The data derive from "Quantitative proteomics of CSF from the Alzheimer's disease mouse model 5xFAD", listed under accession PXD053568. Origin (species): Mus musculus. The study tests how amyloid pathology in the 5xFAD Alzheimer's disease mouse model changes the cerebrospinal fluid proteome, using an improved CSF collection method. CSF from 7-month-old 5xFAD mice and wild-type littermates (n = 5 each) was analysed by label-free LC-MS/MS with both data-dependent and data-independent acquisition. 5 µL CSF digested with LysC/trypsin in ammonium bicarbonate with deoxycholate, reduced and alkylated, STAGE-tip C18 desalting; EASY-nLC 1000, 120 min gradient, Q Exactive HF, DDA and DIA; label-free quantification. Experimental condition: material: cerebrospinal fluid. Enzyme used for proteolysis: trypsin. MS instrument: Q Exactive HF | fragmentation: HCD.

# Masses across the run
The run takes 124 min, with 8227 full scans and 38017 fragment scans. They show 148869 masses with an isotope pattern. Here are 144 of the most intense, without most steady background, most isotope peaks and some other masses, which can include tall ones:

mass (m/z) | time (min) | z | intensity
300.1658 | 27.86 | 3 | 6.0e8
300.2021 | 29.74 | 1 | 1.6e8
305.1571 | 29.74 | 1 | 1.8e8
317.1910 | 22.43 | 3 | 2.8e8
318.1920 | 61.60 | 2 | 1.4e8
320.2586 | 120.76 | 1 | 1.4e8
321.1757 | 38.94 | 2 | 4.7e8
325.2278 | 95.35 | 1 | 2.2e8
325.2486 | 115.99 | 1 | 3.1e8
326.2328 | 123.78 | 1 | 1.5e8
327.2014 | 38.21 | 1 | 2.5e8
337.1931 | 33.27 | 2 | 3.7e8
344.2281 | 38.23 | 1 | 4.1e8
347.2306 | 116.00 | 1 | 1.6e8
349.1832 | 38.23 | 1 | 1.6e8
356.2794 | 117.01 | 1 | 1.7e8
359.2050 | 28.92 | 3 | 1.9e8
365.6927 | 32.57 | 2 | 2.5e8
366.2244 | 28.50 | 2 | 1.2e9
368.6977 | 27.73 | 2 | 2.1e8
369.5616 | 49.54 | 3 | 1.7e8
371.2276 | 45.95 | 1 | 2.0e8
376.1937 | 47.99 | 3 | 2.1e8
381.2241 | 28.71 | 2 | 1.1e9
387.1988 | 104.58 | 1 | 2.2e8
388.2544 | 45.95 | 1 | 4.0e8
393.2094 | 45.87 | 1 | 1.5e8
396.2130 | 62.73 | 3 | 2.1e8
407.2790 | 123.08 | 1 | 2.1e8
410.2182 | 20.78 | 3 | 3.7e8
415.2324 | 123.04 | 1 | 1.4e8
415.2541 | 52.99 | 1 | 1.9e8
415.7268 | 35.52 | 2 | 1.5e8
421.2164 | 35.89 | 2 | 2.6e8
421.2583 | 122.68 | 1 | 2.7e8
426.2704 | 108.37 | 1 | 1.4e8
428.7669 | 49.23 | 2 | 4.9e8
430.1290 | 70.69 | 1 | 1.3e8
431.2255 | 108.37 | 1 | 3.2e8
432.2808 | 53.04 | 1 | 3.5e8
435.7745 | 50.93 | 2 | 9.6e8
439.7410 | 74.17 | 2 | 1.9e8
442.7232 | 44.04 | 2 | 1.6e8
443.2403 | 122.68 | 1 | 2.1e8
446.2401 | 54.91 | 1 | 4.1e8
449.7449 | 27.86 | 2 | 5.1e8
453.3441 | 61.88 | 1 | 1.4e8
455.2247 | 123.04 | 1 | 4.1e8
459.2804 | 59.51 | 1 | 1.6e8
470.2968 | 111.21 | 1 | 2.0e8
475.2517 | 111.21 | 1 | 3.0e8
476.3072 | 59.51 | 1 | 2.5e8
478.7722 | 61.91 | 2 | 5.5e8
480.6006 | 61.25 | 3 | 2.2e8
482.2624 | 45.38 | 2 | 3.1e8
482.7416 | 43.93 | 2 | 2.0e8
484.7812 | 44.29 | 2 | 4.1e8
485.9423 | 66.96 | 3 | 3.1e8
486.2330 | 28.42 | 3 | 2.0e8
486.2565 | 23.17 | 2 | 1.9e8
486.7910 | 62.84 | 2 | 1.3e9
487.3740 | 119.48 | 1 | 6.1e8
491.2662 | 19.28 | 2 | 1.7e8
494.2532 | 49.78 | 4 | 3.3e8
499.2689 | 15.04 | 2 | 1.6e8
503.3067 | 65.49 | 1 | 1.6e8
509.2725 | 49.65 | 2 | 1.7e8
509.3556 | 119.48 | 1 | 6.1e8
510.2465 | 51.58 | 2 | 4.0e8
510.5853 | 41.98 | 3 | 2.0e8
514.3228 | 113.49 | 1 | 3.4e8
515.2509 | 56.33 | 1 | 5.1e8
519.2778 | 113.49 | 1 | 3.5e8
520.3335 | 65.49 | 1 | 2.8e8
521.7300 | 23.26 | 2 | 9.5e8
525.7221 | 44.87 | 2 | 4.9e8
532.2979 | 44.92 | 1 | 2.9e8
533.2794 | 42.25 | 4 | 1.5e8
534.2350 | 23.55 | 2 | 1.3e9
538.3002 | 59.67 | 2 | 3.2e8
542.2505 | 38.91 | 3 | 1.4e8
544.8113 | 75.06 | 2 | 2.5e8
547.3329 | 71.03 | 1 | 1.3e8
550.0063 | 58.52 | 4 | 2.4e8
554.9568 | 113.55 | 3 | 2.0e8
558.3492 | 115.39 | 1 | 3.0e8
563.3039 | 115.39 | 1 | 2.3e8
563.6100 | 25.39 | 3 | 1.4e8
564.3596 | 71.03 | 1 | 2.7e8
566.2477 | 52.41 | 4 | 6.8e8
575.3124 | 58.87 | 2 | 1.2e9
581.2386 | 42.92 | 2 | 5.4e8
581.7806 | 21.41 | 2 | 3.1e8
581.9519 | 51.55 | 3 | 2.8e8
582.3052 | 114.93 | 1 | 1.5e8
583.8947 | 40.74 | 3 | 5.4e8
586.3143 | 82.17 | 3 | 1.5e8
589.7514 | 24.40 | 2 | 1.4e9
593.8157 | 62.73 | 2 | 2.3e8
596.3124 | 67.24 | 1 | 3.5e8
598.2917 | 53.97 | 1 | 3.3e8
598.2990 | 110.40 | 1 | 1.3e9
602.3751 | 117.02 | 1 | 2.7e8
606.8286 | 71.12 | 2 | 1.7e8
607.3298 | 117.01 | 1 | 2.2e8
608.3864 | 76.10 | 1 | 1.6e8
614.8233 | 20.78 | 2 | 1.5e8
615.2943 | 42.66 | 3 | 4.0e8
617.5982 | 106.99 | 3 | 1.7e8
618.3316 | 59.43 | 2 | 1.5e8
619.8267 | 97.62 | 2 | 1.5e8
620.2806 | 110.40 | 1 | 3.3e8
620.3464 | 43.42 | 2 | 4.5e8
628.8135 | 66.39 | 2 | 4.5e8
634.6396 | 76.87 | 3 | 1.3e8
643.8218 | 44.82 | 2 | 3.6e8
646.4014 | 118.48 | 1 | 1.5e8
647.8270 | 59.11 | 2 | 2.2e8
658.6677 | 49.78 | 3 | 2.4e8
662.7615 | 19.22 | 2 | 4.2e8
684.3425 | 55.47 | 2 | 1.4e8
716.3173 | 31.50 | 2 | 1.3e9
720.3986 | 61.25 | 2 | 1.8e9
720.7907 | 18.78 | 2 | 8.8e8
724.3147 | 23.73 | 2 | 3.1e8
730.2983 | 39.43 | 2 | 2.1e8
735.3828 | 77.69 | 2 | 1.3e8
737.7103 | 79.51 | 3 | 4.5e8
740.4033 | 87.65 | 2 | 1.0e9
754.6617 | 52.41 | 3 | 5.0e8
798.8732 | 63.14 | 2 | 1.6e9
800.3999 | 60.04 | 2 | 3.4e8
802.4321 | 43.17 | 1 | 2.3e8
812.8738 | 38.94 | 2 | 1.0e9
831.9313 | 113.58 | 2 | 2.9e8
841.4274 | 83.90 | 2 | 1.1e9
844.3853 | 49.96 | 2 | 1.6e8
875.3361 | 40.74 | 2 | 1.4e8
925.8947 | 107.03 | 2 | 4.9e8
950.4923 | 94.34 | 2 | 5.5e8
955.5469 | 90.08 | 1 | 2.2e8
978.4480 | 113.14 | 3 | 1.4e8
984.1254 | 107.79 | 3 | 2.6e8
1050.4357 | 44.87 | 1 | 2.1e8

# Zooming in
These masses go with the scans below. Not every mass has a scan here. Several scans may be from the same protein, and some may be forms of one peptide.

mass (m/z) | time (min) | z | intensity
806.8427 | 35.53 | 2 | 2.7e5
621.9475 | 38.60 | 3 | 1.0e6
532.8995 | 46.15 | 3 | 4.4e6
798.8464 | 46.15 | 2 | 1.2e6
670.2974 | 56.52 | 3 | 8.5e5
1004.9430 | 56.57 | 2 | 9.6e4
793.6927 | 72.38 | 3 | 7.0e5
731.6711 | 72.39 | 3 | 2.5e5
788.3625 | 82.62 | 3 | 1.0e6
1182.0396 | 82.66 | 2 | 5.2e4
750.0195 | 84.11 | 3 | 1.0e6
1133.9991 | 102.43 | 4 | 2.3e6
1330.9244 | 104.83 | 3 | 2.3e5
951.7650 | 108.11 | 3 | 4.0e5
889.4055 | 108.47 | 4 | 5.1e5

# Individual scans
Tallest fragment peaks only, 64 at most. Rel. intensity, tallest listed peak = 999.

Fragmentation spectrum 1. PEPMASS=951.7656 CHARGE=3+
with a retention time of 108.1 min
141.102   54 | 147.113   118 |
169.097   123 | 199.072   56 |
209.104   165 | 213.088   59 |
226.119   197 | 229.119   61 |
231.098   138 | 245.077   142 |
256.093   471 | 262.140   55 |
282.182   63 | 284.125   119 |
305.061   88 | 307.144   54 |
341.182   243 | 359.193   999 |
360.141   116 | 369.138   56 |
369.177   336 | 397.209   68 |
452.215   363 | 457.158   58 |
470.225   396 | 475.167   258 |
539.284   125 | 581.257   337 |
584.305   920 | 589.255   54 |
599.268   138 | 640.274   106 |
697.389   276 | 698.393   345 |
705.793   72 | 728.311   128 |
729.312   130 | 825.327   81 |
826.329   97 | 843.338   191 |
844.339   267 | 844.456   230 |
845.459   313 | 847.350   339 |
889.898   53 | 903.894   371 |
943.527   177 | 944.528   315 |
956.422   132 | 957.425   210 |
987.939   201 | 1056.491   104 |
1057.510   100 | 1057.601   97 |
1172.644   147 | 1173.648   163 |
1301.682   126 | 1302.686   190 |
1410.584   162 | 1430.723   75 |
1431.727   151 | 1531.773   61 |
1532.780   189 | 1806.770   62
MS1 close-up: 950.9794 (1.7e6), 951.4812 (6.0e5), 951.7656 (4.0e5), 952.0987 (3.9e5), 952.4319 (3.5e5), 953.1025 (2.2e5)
Ion assignments:
  209.104 b2
  369.138 b3
  640.274 b11^2+
  1410.584 b12
  705.793 b12^2+
  847.350 b15^2+
  1806.770 b16
  903.894 b16^2+
  987.939 b18^2+
  245.077 y2-H2O
Top candidate: AHC(cam)LSEVEHDTMPADLPAIAADFVED
Estimated probability: 0.90
Source protein: Albumin (Alb, P07724)

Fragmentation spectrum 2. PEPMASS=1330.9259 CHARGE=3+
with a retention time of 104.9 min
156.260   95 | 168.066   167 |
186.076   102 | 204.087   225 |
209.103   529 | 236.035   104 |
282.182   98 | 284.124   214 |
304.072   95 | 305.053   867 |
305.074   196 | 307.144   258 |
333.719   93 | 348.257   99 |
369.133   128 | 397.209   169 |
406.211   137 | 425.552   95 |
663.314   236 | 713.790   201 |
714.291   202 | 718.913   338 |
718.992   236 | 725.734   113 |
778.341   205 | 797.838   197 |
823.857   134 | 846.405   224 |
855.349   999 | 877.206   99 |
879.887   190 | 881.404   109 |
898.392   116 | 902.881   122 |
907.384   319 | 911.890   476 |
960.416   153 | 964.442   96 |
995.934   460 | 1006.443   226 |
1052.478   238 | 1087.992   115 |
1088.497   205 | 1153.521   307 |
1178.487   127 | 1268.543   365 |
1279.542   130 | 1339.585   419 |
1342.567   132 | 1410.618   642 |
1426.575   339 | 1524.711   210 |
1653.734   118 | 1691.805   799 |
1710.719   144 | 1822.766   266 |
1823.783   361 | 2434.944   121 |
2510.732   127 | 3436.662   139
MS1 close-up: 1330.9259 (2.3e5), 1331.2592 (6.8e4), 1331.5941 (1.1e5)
Ion assignments:
  209.103 b2
  369.133 b3
  1178.487 b10
  1279.542 b11
  1426.575 b12
  713.790 b12^2+
  797.838 b14^2+
  855.349 b15^2+
  1822.766 b16
  911.890 b16^2+
  960.416 b17^2+
  995.934 b18^2+
  1052.478 b19^2+
  1087.992 b20^2+
  902.881 b16-H2O^2+
  282.182 int. LPA
  284.124 int. PAD
  397.209 int. PADL
  406.211 int. KNY
  714.291 b12^2+ 13C
  1088.497 b20^2+ 13C
  1823.783 b16 13C
Top candidate: AHC(cam)LSEVEHDTM(ox)PADLPAIAADFVEDQEVC(cam)KNYAE
Estimated probability: 0.90
Source protein: Albumin (Alb, P07724)

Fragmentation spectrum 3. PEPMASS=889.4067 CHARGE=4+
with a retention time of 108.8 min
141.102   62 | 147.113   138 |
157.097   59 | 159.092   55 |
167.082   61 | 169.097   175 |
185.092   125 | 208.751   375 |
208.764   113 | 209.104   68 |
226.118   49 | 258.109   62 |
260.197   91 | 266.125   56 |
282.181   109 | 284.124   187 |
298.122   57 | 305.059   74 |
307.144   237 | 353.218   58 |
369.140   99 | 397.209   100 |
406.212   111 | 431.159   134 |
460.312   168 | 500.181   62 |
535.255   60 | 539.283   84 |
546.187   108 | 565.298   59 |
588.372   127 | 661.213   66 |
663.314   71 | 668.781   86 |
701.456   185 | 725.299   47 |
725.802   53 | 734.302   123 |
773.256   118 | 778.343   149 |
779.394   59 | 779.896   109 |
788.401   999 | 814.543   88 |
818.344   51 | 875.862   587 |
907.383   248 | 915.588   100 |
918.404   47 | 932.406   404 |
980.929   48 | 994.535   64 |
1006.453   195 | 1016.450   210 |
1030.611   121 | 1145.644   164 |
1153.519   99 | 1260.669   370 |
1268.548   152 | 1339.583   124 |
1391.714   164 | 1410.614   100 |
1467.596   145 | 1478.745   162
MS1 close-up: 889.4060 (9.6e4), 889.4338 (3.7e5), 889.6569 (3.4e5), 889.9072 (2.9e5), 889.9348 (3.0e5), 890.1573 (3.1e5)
Ion assignments:
  147.113 y1
  307.144 y2
  406.212 y3
  535.255 y4
  663.314 y5
  778.343 y6
  907.383 y7
  1006.453 y8
  1153.519 y9
  1268.548 y10
  1339.583 y11
  1410.614 y12
  209.104 b2
  668.781 b11^2+
  1467.596 b12
  734.302 b12^2+
  818.344 b14^2+
  875.862 b15^2+
  932.406 b16^2+
  980.929 b17^2+
  1016.450 b18^2+
  725.299 b12-H2O^2+
  258.109 int. AAD
  282.181 int. LPA
  284.124 int. PAD
  353.218 int. PAIA
  397.209 int. PADL
  539.283 int. PAIAAD
  565.298 int. PADLPA
  725.802 b12-H2O^2+ 13C
Top candidate: AHC(cam)LSEVEH(cam)DTMPADLPAIAADFVEDQEVC(cam)K
Estimated probability: 0.35
Other candidates: AHC(cam)LSE(cam)VEHDTMPADLPAIAADFVEDQEVC(cam)K 0.10; AHC(cam)LSEVE(cam)HDTMPADLPAIAADFVEDQEVC(cam)K 0.10; AH(cam)C(cam)LSEVEHDTMPADLPAIAADFVEDQEVC(cam)K 0.05
Source protein: Albumin (Alb, P07724), if the peptide is right

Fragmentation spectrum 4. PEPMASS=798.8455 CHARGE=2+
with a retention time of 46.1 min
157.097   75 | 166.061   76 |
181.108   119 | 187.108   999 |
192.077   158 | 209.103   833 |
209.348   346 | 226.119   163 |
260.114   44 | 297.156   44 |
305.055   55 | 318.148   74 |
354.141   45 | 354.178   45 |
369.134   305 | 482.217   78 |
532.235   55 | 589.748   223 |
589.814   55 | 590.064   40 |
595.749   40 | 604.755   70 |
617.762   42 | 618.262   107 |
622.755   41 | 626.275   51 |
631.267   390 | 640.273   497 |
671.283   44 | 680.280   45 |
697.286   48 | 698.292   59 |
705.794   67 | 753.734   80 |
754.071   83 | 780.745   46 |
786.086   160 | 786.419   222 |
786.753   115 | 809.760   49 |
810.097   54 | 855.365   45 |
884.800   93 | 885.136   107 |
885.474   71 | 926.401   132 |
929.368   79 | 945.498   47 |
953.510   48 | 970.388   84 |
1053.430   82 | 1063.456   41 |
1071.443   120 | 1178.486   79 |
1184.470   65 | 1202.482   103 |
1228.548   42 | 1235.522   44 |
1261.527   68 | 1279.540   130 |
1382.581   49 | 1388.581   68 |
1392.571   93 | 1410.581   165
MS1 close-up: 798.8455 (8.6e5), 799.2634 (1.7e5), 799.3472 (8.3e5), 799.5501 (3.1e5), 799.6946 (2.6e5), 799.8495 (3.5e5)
Relative to scan 1, the neutral mass is about 1256.60 Da lighter. The peaks in common include that scan's b2, b3, b11^2+, b12 and b12^2+.
Ion assignments:
  187.108 y2
  318.148 y3
  671.283 y6
  1228.548 y11
  1388.581 y12
  209.103 b2
  369.134 b3
  482.217 b4
  698.292 b6
  926.401 b8
  1063.456 b9
  532.235 b9^2+
  1178.486 b10
  589.748 b10^2+
  1279.540 b11
  640.273 b11^2+
  1410.581 b12
  705.794 b12^2+
  680.280 b6-H2O
  1261.527 b11-H2O
  631.267 b11-H2O^2+
  1392.571 b12-H2O
  181.108 a2
  1382.581 a12
  354.141 int. HDT
Top candidate: AHC(cam)LSEVEHDTMPA
Estimated probability: 0.99
Source protein: Albumin (Alb, P07724)

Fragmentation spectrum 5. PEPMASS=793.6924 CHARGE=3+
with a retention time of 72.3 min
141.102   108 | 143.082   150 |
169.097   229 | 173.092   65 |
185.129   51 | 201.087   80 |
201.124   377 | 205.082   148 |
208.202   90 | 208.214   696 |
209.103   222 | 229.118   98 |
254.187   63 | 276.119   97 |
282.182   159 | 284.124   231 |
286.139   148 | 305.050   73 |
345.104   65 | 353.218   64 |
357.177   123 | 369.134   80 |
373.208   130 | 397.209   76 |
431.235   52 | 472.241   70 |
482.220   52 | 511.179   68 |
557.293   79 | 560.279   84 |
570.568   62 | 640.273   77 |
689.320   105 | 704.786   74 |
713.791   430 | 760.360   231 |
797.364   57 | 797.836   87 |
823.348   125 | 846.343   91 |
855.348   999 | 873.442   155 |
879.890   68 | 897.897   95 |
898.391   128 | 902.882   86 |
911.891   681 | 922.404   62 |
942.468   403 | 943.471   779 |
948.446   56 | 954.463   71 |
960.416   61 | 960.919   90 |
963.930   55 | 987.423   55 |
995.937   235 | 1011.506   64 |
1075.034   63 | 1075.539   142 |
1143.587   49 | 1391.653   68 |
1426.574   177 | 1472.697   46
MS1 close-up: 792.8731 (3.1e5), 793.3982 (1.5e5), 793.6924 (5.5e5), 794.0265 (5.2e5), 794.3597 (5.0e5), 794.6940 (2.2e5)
Against scan 2, the neutral mass is about 1611.70 Da lighter. Recurring here: scan 2's b3, b12, b12^2+, b14^2+, b15^2+, b16^2+, b17^2+ and b18^2+.
Ion assignments:
  205.082 y2
  276.119 y3
  557.293 y6
  209.103 b2
  369.134 b3
  482.220 b4
  797.364 b7
  640.273 b11^2+
  1426.574 b12
  713.791 b12^2+
  797.836 b14^2+
  855.348 b15^2+
  911.891 b16^2+
  960.416 b17^2+
  995.937 b18^2+
  704.786 b12-H2O^2+
  846.343 b15-H2O^2+
  902.882 b16-H2O^2+
  282.182 int. LPA
  284.124 int. PAD
  353.218 int. PAIA
  397.209 int. PADL
  960.919 b17^2+ 13C
Top candidate: AHC(cam)LSEVEHDTM(ox)PADLPAIAAD
Estimated probability: 0.99
Source protein: Albumin (Alb, P07724)

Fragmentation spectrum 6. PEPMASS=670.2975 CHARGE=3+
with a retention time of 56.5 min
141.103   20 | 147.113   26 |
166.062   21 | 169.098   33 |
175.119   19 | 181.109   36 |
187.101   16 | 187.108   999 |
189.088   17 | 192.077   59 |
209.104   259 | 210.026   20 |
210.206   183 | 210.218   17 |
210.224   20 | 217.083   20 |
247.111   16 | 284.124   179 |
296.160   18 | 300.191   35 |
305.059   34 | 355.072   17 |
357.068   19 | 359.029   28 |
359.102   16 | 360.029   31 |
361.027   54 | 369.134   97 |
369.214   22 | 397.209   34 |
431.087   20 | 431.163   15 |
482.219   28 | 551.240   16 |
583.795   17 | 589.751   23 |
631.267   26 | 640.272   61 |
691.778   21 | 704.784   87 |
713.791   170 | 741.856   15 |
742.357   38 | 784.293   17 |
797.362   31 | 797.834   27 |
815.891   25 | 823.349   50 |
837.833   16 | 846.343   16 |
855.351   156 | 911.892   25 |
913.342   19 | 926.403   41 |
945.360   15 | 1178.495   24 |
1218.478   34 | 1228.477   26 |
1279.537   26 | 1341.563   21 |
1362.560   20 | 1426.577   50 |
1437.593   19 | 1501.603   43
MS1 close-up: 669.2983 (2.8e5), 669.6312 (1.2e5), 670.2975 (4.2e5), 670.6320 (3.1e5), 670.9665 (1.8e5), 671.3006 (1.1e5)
Against scan 5, this peptide measures about 370.18 Da lighter. Shared peaks include scan 5's b4, b7, b11^2+, b12, b12^2+, b14^2+, b15^2+ and b16^2+. Shifted by that mass: that scan's y6 to 187.108 (y2 here).
Ion assignments:
  187.108 y2
  300.191 y3
  209.104 b2
  369.134 b3
  482.219 b4
  797.362 b7
  926.403 b8
  1178.495 b10
  589.751 b10^2+
  1279.537 b11
  640.272 b11^2+
  1426.577 b12
  713.791 b12^2+
  797.834 b14^2+
  855.351 b15^2+
  911.892 b16^2+
  169.098 y2-H2O
  397.209 y4-H2O
  551.240 b5-H2O
  631.267 b11-H2O^2+
  704.784 b12-H2O^2+
  846.343 b15-H2O^2+
  181.109 a2
  189.088 int. SE-CO
  217.083 int. SE
  284.124 int. PAD
  431.163 int. M(ox)PAD
Top candidate: AHC(cam)LSEVEHDTM(ox)PADLPA
Estimated probability: 0.99
Source protein: Albumin (Alb, P07724)

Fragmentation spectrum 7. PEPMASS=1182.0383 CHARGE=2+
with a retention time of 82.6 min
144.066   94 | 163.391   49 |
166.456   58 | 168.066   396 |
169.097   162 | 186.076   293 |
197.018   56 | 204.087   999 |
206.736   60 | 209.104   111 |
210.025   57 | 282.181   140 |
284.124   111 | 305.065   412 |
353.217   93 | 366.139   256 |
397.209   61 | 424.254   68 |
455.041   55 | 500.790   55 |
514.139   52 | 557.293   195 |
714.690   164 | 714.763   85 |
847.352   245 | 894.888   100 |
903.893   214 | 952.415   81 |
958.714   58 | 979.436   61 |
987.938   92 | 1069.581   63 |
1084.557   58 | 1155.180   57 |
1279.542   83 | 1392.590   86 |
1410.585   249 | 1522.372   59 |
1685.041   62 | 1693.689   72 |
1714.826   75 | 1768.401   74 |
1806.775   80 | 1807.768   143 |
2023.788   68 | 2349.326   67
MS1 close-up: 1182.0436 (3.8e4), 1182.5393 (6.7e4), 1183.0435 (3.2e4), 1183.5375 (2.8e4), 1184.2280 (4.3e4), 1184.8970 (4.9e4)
Against scan 5, this peptide measures about 15.99 Da lighter. The peaks in common include that scan's b2 and y6. Shifted by that mass, divided by the ion's charge: that scan's b12 to 1410.585, b15^2+ to 847.352, b16^2+ to 903.893, b17^2+ to 952.415, b18^2+ to 987.938.
Ion assignments:
  557.293 y6
  209.104 b2
  1279.542 b11
  1410.585 b12
  1693.689 b15
  847.352 b15^2+
  1806.775 b16
  903.893 b16^2+
  952.415 b17^2+
  987.938 b18^2+
  894.888 b16-H2O^2+
  282.181 int. LPA
  284.124 int. PAD
  353.217 int. PAIA
  397.209 int. PADL
  424.254 int. PAIAA
  1807.768 b16 13C
Top candidate: AHC(cam)LSEVEHDTMPADLPAIAAD
Estimated probability: 0.90
Source protein: Albumin (Alb, P07724)

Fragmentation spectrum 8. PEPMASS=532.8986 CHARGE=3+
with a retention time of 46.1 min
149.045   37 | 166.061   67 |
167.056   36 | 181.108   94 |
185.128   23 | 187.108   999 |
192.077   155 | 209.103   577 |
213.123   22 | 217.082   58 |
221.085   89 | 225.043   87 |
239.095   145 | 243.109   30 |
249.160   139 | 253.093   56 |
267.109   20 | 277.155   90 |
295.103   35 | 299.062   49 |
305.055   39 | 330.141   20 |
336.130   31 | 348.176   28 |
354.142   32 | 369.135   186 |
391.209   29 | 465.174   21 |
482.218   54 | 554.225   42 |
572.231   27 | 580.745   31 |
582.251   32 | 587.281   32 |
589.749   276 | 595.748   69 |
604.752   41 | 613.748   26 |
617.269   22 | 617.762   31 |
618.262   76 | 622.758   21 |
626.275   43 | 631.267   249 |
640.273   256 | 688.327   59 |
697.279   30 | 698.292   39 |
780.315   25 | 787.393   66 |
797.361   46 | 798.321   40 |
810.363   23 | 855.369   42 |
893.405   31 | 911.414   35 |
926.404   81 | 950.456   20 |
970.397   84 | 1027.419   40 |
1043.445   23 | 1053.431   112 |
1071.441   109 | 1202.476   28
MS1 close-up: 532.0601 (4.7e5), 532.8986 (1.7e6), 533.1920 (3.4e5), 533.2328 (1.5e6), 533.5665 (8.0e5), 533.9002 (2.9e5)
Same neutral mass as scan 4, at another charge and at about the same time. Shared peaks include that scan's b2, b3, b4, b6, b8, b10^2+, b11^2+ and y2.
Ion assignments:
  187.108 y2
  209.103 b2
  369.135 b3
  482.218 b4
  698.292 b6
  797.361 b7
  926.404 b8
  589.749 b10^2+
  640.273 b11^2+
  580.745 b10-H2O^2+
  631.267 b11-H2O^2+
  181.108 a2
  217.082 int. SE
  253.093 int. HD
  267.109 int. EH
  336.130 int. HDT-H2O
  354.142 int. HDT
Top candidate: AHC(cam)LSEVEHDTMPA
Estimated probability: 0.99
Source protein: Albumin (Alb, P07724)

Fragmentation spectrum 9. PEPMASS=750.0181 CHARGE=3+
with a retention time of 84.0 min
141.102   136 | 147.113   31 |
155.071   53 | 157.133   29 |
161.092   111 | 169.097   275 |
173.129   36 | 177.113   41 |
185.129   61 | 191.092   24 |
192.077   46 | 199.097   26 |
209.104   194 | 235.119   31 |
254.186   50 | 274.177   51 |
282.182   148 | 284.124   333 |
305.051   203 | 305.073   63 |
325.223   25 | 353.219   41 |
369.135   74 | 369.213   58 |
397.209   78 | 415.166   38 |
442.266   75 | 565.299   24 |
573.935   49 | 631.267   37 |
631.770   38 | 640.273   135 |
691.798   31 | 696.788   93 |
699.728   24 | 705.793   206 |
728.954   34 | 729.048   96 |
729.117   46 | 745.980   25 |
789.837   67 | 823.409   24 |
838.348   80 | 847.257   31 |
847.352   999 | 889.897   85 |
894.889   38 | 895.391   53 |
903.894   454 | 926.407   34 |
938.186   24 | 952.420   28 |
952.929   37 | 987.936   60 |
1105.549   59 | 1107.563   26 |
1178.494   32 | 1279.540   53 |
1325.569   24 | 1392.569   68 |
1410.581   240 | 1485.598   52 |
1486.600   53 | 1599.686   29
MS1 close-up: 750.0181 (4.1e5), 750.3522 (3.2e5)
Relative to scan 7, the neutral mass is about 115.03 Da lighter. Recurring here: that scan's b2, b11, b12, b15^2+, b16^2+, b17^2+ and b18^2+. Moved by the same mass: scan 7's y6 to 442.266 (y5 here).
Ion assignments:
  161.092 y2
  274.177 y3
  442.266 y5
  209.104 b2
  369.135 b3
  926.407 b8
  1178.494 b10
  1279.540 b11
  640.273 b11^2+
  1410.581 b12
  705.793 b12^2+
  789.837 b14^2+
  847.352 b15^2+
  903.894 b16^2+
  952.420 b17^2+
  987.936 b18^2+
  191.092 b2-H2O
  631.267 b11-H2O^2+
  1392.569 b12-H2O
  696.788 b12-H2O^2+
  838.348 b15-H2O^2+
  894.889 b16-H2O^2+
  141.102 int. PA-CO
  157.133 int. AI-CO
  169.097 int. PA
  185.129 int. AI
  282.182 int. LPA
  284.124 int. PAD
  353.219 int. PAIA
  397.209 int. PADL
  415.166 int. MPAD
  565.299 int. PADLPA
  631.770 b11-H2O^2+ 13C
  895.391 b16-H2O^2+ 13C
  952.929 b17^2+ 13C
Top candidate: AHC(cam)LSEVEHDTMPADLPAIAA
Estimated probability: 0.99
Source protein: Albumin (Alb, P07724)

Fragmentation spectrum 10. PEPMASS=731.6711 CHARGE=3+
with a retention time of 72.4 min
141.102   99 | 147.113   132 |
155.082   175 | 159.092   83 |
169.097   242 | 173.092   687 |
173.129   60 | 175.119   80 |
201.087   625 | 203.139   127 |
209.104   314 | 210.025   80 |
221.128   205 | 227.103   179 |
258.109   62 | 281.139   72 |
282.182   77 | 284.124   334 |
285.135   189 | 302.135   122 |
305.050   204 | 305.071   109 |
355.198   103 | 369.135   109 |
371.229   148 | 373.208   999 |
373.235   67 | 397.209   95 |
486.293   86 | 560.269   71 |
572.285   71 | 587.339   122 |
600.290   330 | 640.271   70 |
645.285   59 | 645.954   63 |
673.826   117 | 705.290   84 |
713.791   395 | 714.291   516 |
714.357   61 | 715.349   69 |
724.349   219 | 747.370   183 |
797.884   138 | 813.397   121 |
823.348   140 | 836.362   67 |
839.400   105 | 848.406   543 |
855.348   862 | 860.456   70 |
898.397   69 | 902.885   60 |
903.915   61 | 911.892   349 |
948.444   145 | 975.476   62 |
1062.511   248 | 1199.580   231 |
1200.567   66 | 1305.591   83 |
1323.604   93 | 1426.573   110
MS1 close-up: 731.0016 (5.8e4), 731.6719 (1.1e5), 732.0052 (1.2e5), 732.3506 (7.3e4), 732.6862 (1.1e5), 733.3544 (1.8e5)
Against scan 6, this peptide measures about 184.12 Da heavier. Shared peaks include that scan's b2, b3, b11^2+, b12, b12^2+, b15^2+ and b16^2+. Shifted by that mass: that scan's y2 to 371.229 (y4 here).
Ion assignments:
  203.139 y2
  371.229 y4
  209.104 b2
  369.135 b3
  640.271 b11^2+
  1426.573 b12
  713.791 b12^2+
  855.348 b15^2+
  911.892 b16^2+
  902.885 b16-H2O^2+
  282.182 int. LPA
  284.124 int. PAD
  397.209 int. PADL
  714.291 b12^2+ 13C
Top candidate: AHC(cam)LSEVEHDTM(ox)PADLPAIA
Estimated probability: 0.90
Source protein: Albumin (Alb, P07724)

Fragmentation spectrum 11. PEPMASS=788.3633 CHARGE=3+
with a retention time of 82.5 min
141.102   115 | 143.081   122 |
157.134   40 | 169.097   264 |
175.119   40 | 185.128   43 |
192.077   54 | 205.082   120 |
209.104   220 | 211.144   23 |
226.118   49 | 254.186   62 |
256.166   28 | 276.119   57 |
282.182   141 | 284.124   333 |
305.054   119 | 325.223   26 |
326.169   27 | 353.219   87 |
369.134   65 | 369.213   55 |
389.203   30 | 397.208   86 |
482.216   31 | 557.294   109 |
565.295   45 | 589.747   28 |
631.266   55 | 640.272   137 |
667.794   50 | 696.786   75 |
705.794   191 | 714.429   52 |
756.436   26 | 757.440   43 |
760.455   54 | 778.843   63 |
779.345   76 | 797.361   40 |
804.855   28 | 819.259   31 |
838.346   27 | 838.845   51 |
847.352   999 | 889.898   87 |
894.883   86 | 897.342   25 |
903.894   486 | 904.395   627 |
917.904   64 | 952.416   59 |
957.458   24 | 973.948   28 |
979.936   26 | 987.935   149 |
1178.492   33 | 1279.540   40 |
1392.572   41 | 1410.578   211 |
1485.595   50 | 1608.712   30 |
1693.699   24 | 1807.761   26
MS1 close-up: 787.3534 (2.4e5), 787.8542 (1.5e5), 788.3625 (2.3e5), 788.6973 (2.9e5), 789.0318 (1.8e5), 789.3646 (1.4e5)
The same neutral mass as scan 7, at another charge and at about the same time. Recurring here: scan 7's b11, b12, b15, b15^2+, b16^2+, b17^2+, b18^2+ and y6.
Ion assignments:
  205.082 y2
  276.119 y3
  389.203 y4
  557.294 y6
  209.104 b2
  369.134 b3
  482.216 b4
  797.361 b7
  1178.492 b10
  589.747 b10^2+
  1279.540 b11
  640.272 b11^2+
  1410.578 b12
  705.794 b12^2+
  1693.699 b15
  847.352 b15^2+
  903.894 b16^2+
  952.416 b17^2+
  987.935 b18^2+
  779.345 b7-H2O
  631.266 b11-H2O^2+
  1392.572 b12-H2O
  696.786 b12-H2O^2+
  838.346 b15-H2O^2+
  894.883 b16-H2O^2+
  141.102 int. PA-CO
  143.081 int. AA
  157.134 int. AI-CO
  169.097 int. PA
  185.128 int. AI
  211.144 int. LP
  256.166 int. AIA
  282.182 int. LPA
  284.124 int. PAD
  326.169 int. DLP
  353.219 int. PAIA
  397.208 int. PADL
  565.295 int. PADLPA
  838.845 b15-H2O^2+ 13C
  904.395 b16^2+ 13C
Top candidate: AHC(cam)LSEVEHDTMPADLPAIAAD
Estimated probability: 0.99
Source protein: Albumin (Alb, P07724)

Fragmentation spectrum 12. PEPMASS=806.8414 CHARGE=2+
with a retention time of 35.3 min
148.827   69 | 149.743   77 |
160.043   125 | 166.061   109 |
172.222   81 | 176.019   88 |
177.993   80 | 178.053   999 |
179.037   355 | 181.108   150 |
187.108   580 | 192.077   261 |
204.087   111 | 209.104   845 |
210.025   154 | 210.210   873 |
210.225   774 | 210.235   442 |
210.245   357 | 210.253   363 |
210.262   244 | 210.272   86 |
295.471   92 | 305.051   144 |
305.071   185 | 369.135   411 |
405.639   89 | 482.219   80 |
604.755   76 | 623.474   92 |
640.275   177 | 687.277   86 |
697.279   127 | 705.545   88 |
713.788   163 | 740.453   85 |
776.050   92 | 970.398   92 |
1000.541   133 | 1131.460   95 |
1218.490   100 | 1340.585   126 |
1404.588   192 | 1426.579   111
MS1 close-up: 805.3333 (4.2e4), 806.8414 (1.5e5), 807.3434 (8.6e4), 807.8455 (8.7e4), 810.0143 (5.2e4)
Compared with scan 4, the neutral mass is about 15.99 Da heavier. The peaks in common include that scan's b2, b3, b4, b11^2+ and y2. Shifted by that mass, divided by the ion's charge: scan 4's b12 to 1426.579, b12^2+ to 713.788, y6 to 687.277, y12 to 1404.588.
Ion assignments:
  187.108 y2
  687.277 y6
  1131.460 y10
  1404.588 y12
  209.104 b2
  369.135 b3
  482.219 b4
  640.275 b11^2+
  1426.579 b12
  713.788 b12^2+
  1340.585 y12-CH4SO
  181.108 a2
Top candidate: AHC(cam)LSEVEHDTM(ox)PA
Estimated probability: 0.80
Source protein: Albumin (Alb, P07724), if the peptide is right

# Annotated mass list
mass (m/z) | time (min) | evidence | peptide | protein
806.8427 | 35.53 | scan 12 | AHC(cam)LSEVEHDTM(ox)PA (uncertain) | Alb, if the peptide is right
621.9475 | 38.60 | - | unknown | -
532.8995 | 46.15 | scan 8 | AHC(cam)LSEVEHDTMPA | Alb
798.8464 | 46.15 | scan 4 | AHC(cam)LSEVEHDTMPA | Alb
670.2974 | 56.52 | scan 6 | AHC(cam)LSEVEHDTM(ox)PADLPA | Alb
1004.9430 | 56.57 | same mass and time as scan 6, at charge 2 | AHC(cam)LSEVEHDTM(ox)PADLPA | Alb
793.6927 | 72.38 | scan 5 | AHC(cam)LSEVEHDTM(ox)PADLPAIAAD | Alb
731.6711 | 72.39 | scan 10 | AHC(cam)LSEVEHDTM(ox)PADLPAIA | Alb
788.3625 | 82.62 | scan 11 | AHC(cam)LSEVEHDTMPADLPAIAAD | Alb
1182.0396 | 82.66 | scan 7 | AHC(cam)LSEVEHDTMPADLPAIAAD | Alb
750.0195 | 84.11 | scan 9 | AHC(cam)LSEVEHDTMPADLPAIAA | Alb
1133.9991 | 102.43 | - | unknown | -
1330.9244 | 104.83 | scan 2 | AHC(cam)LSEVEHDTM(ox)PADLPAIAADFVEDQEVC(cam)KNYAE | Alb
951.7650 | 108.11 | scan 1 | AHC(cam)LSEVEHDTMPADLPAIAADFVED | Alb
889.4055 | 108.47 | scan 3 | AHC(cam)LSEVEH(cam)DTMPADLPAIAADFVEDQEVC(cam)K (only a guess) | Alb, if the peptide is right

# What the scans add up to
- Scans 1, 2, 4, 5, 6, 7, 8, 9, 10 and 11: 7 peptides of Albumin (Alb, P07724). These scans cover residues 311-345 of its 608 residues. Scans 3 and 12 may belong here too.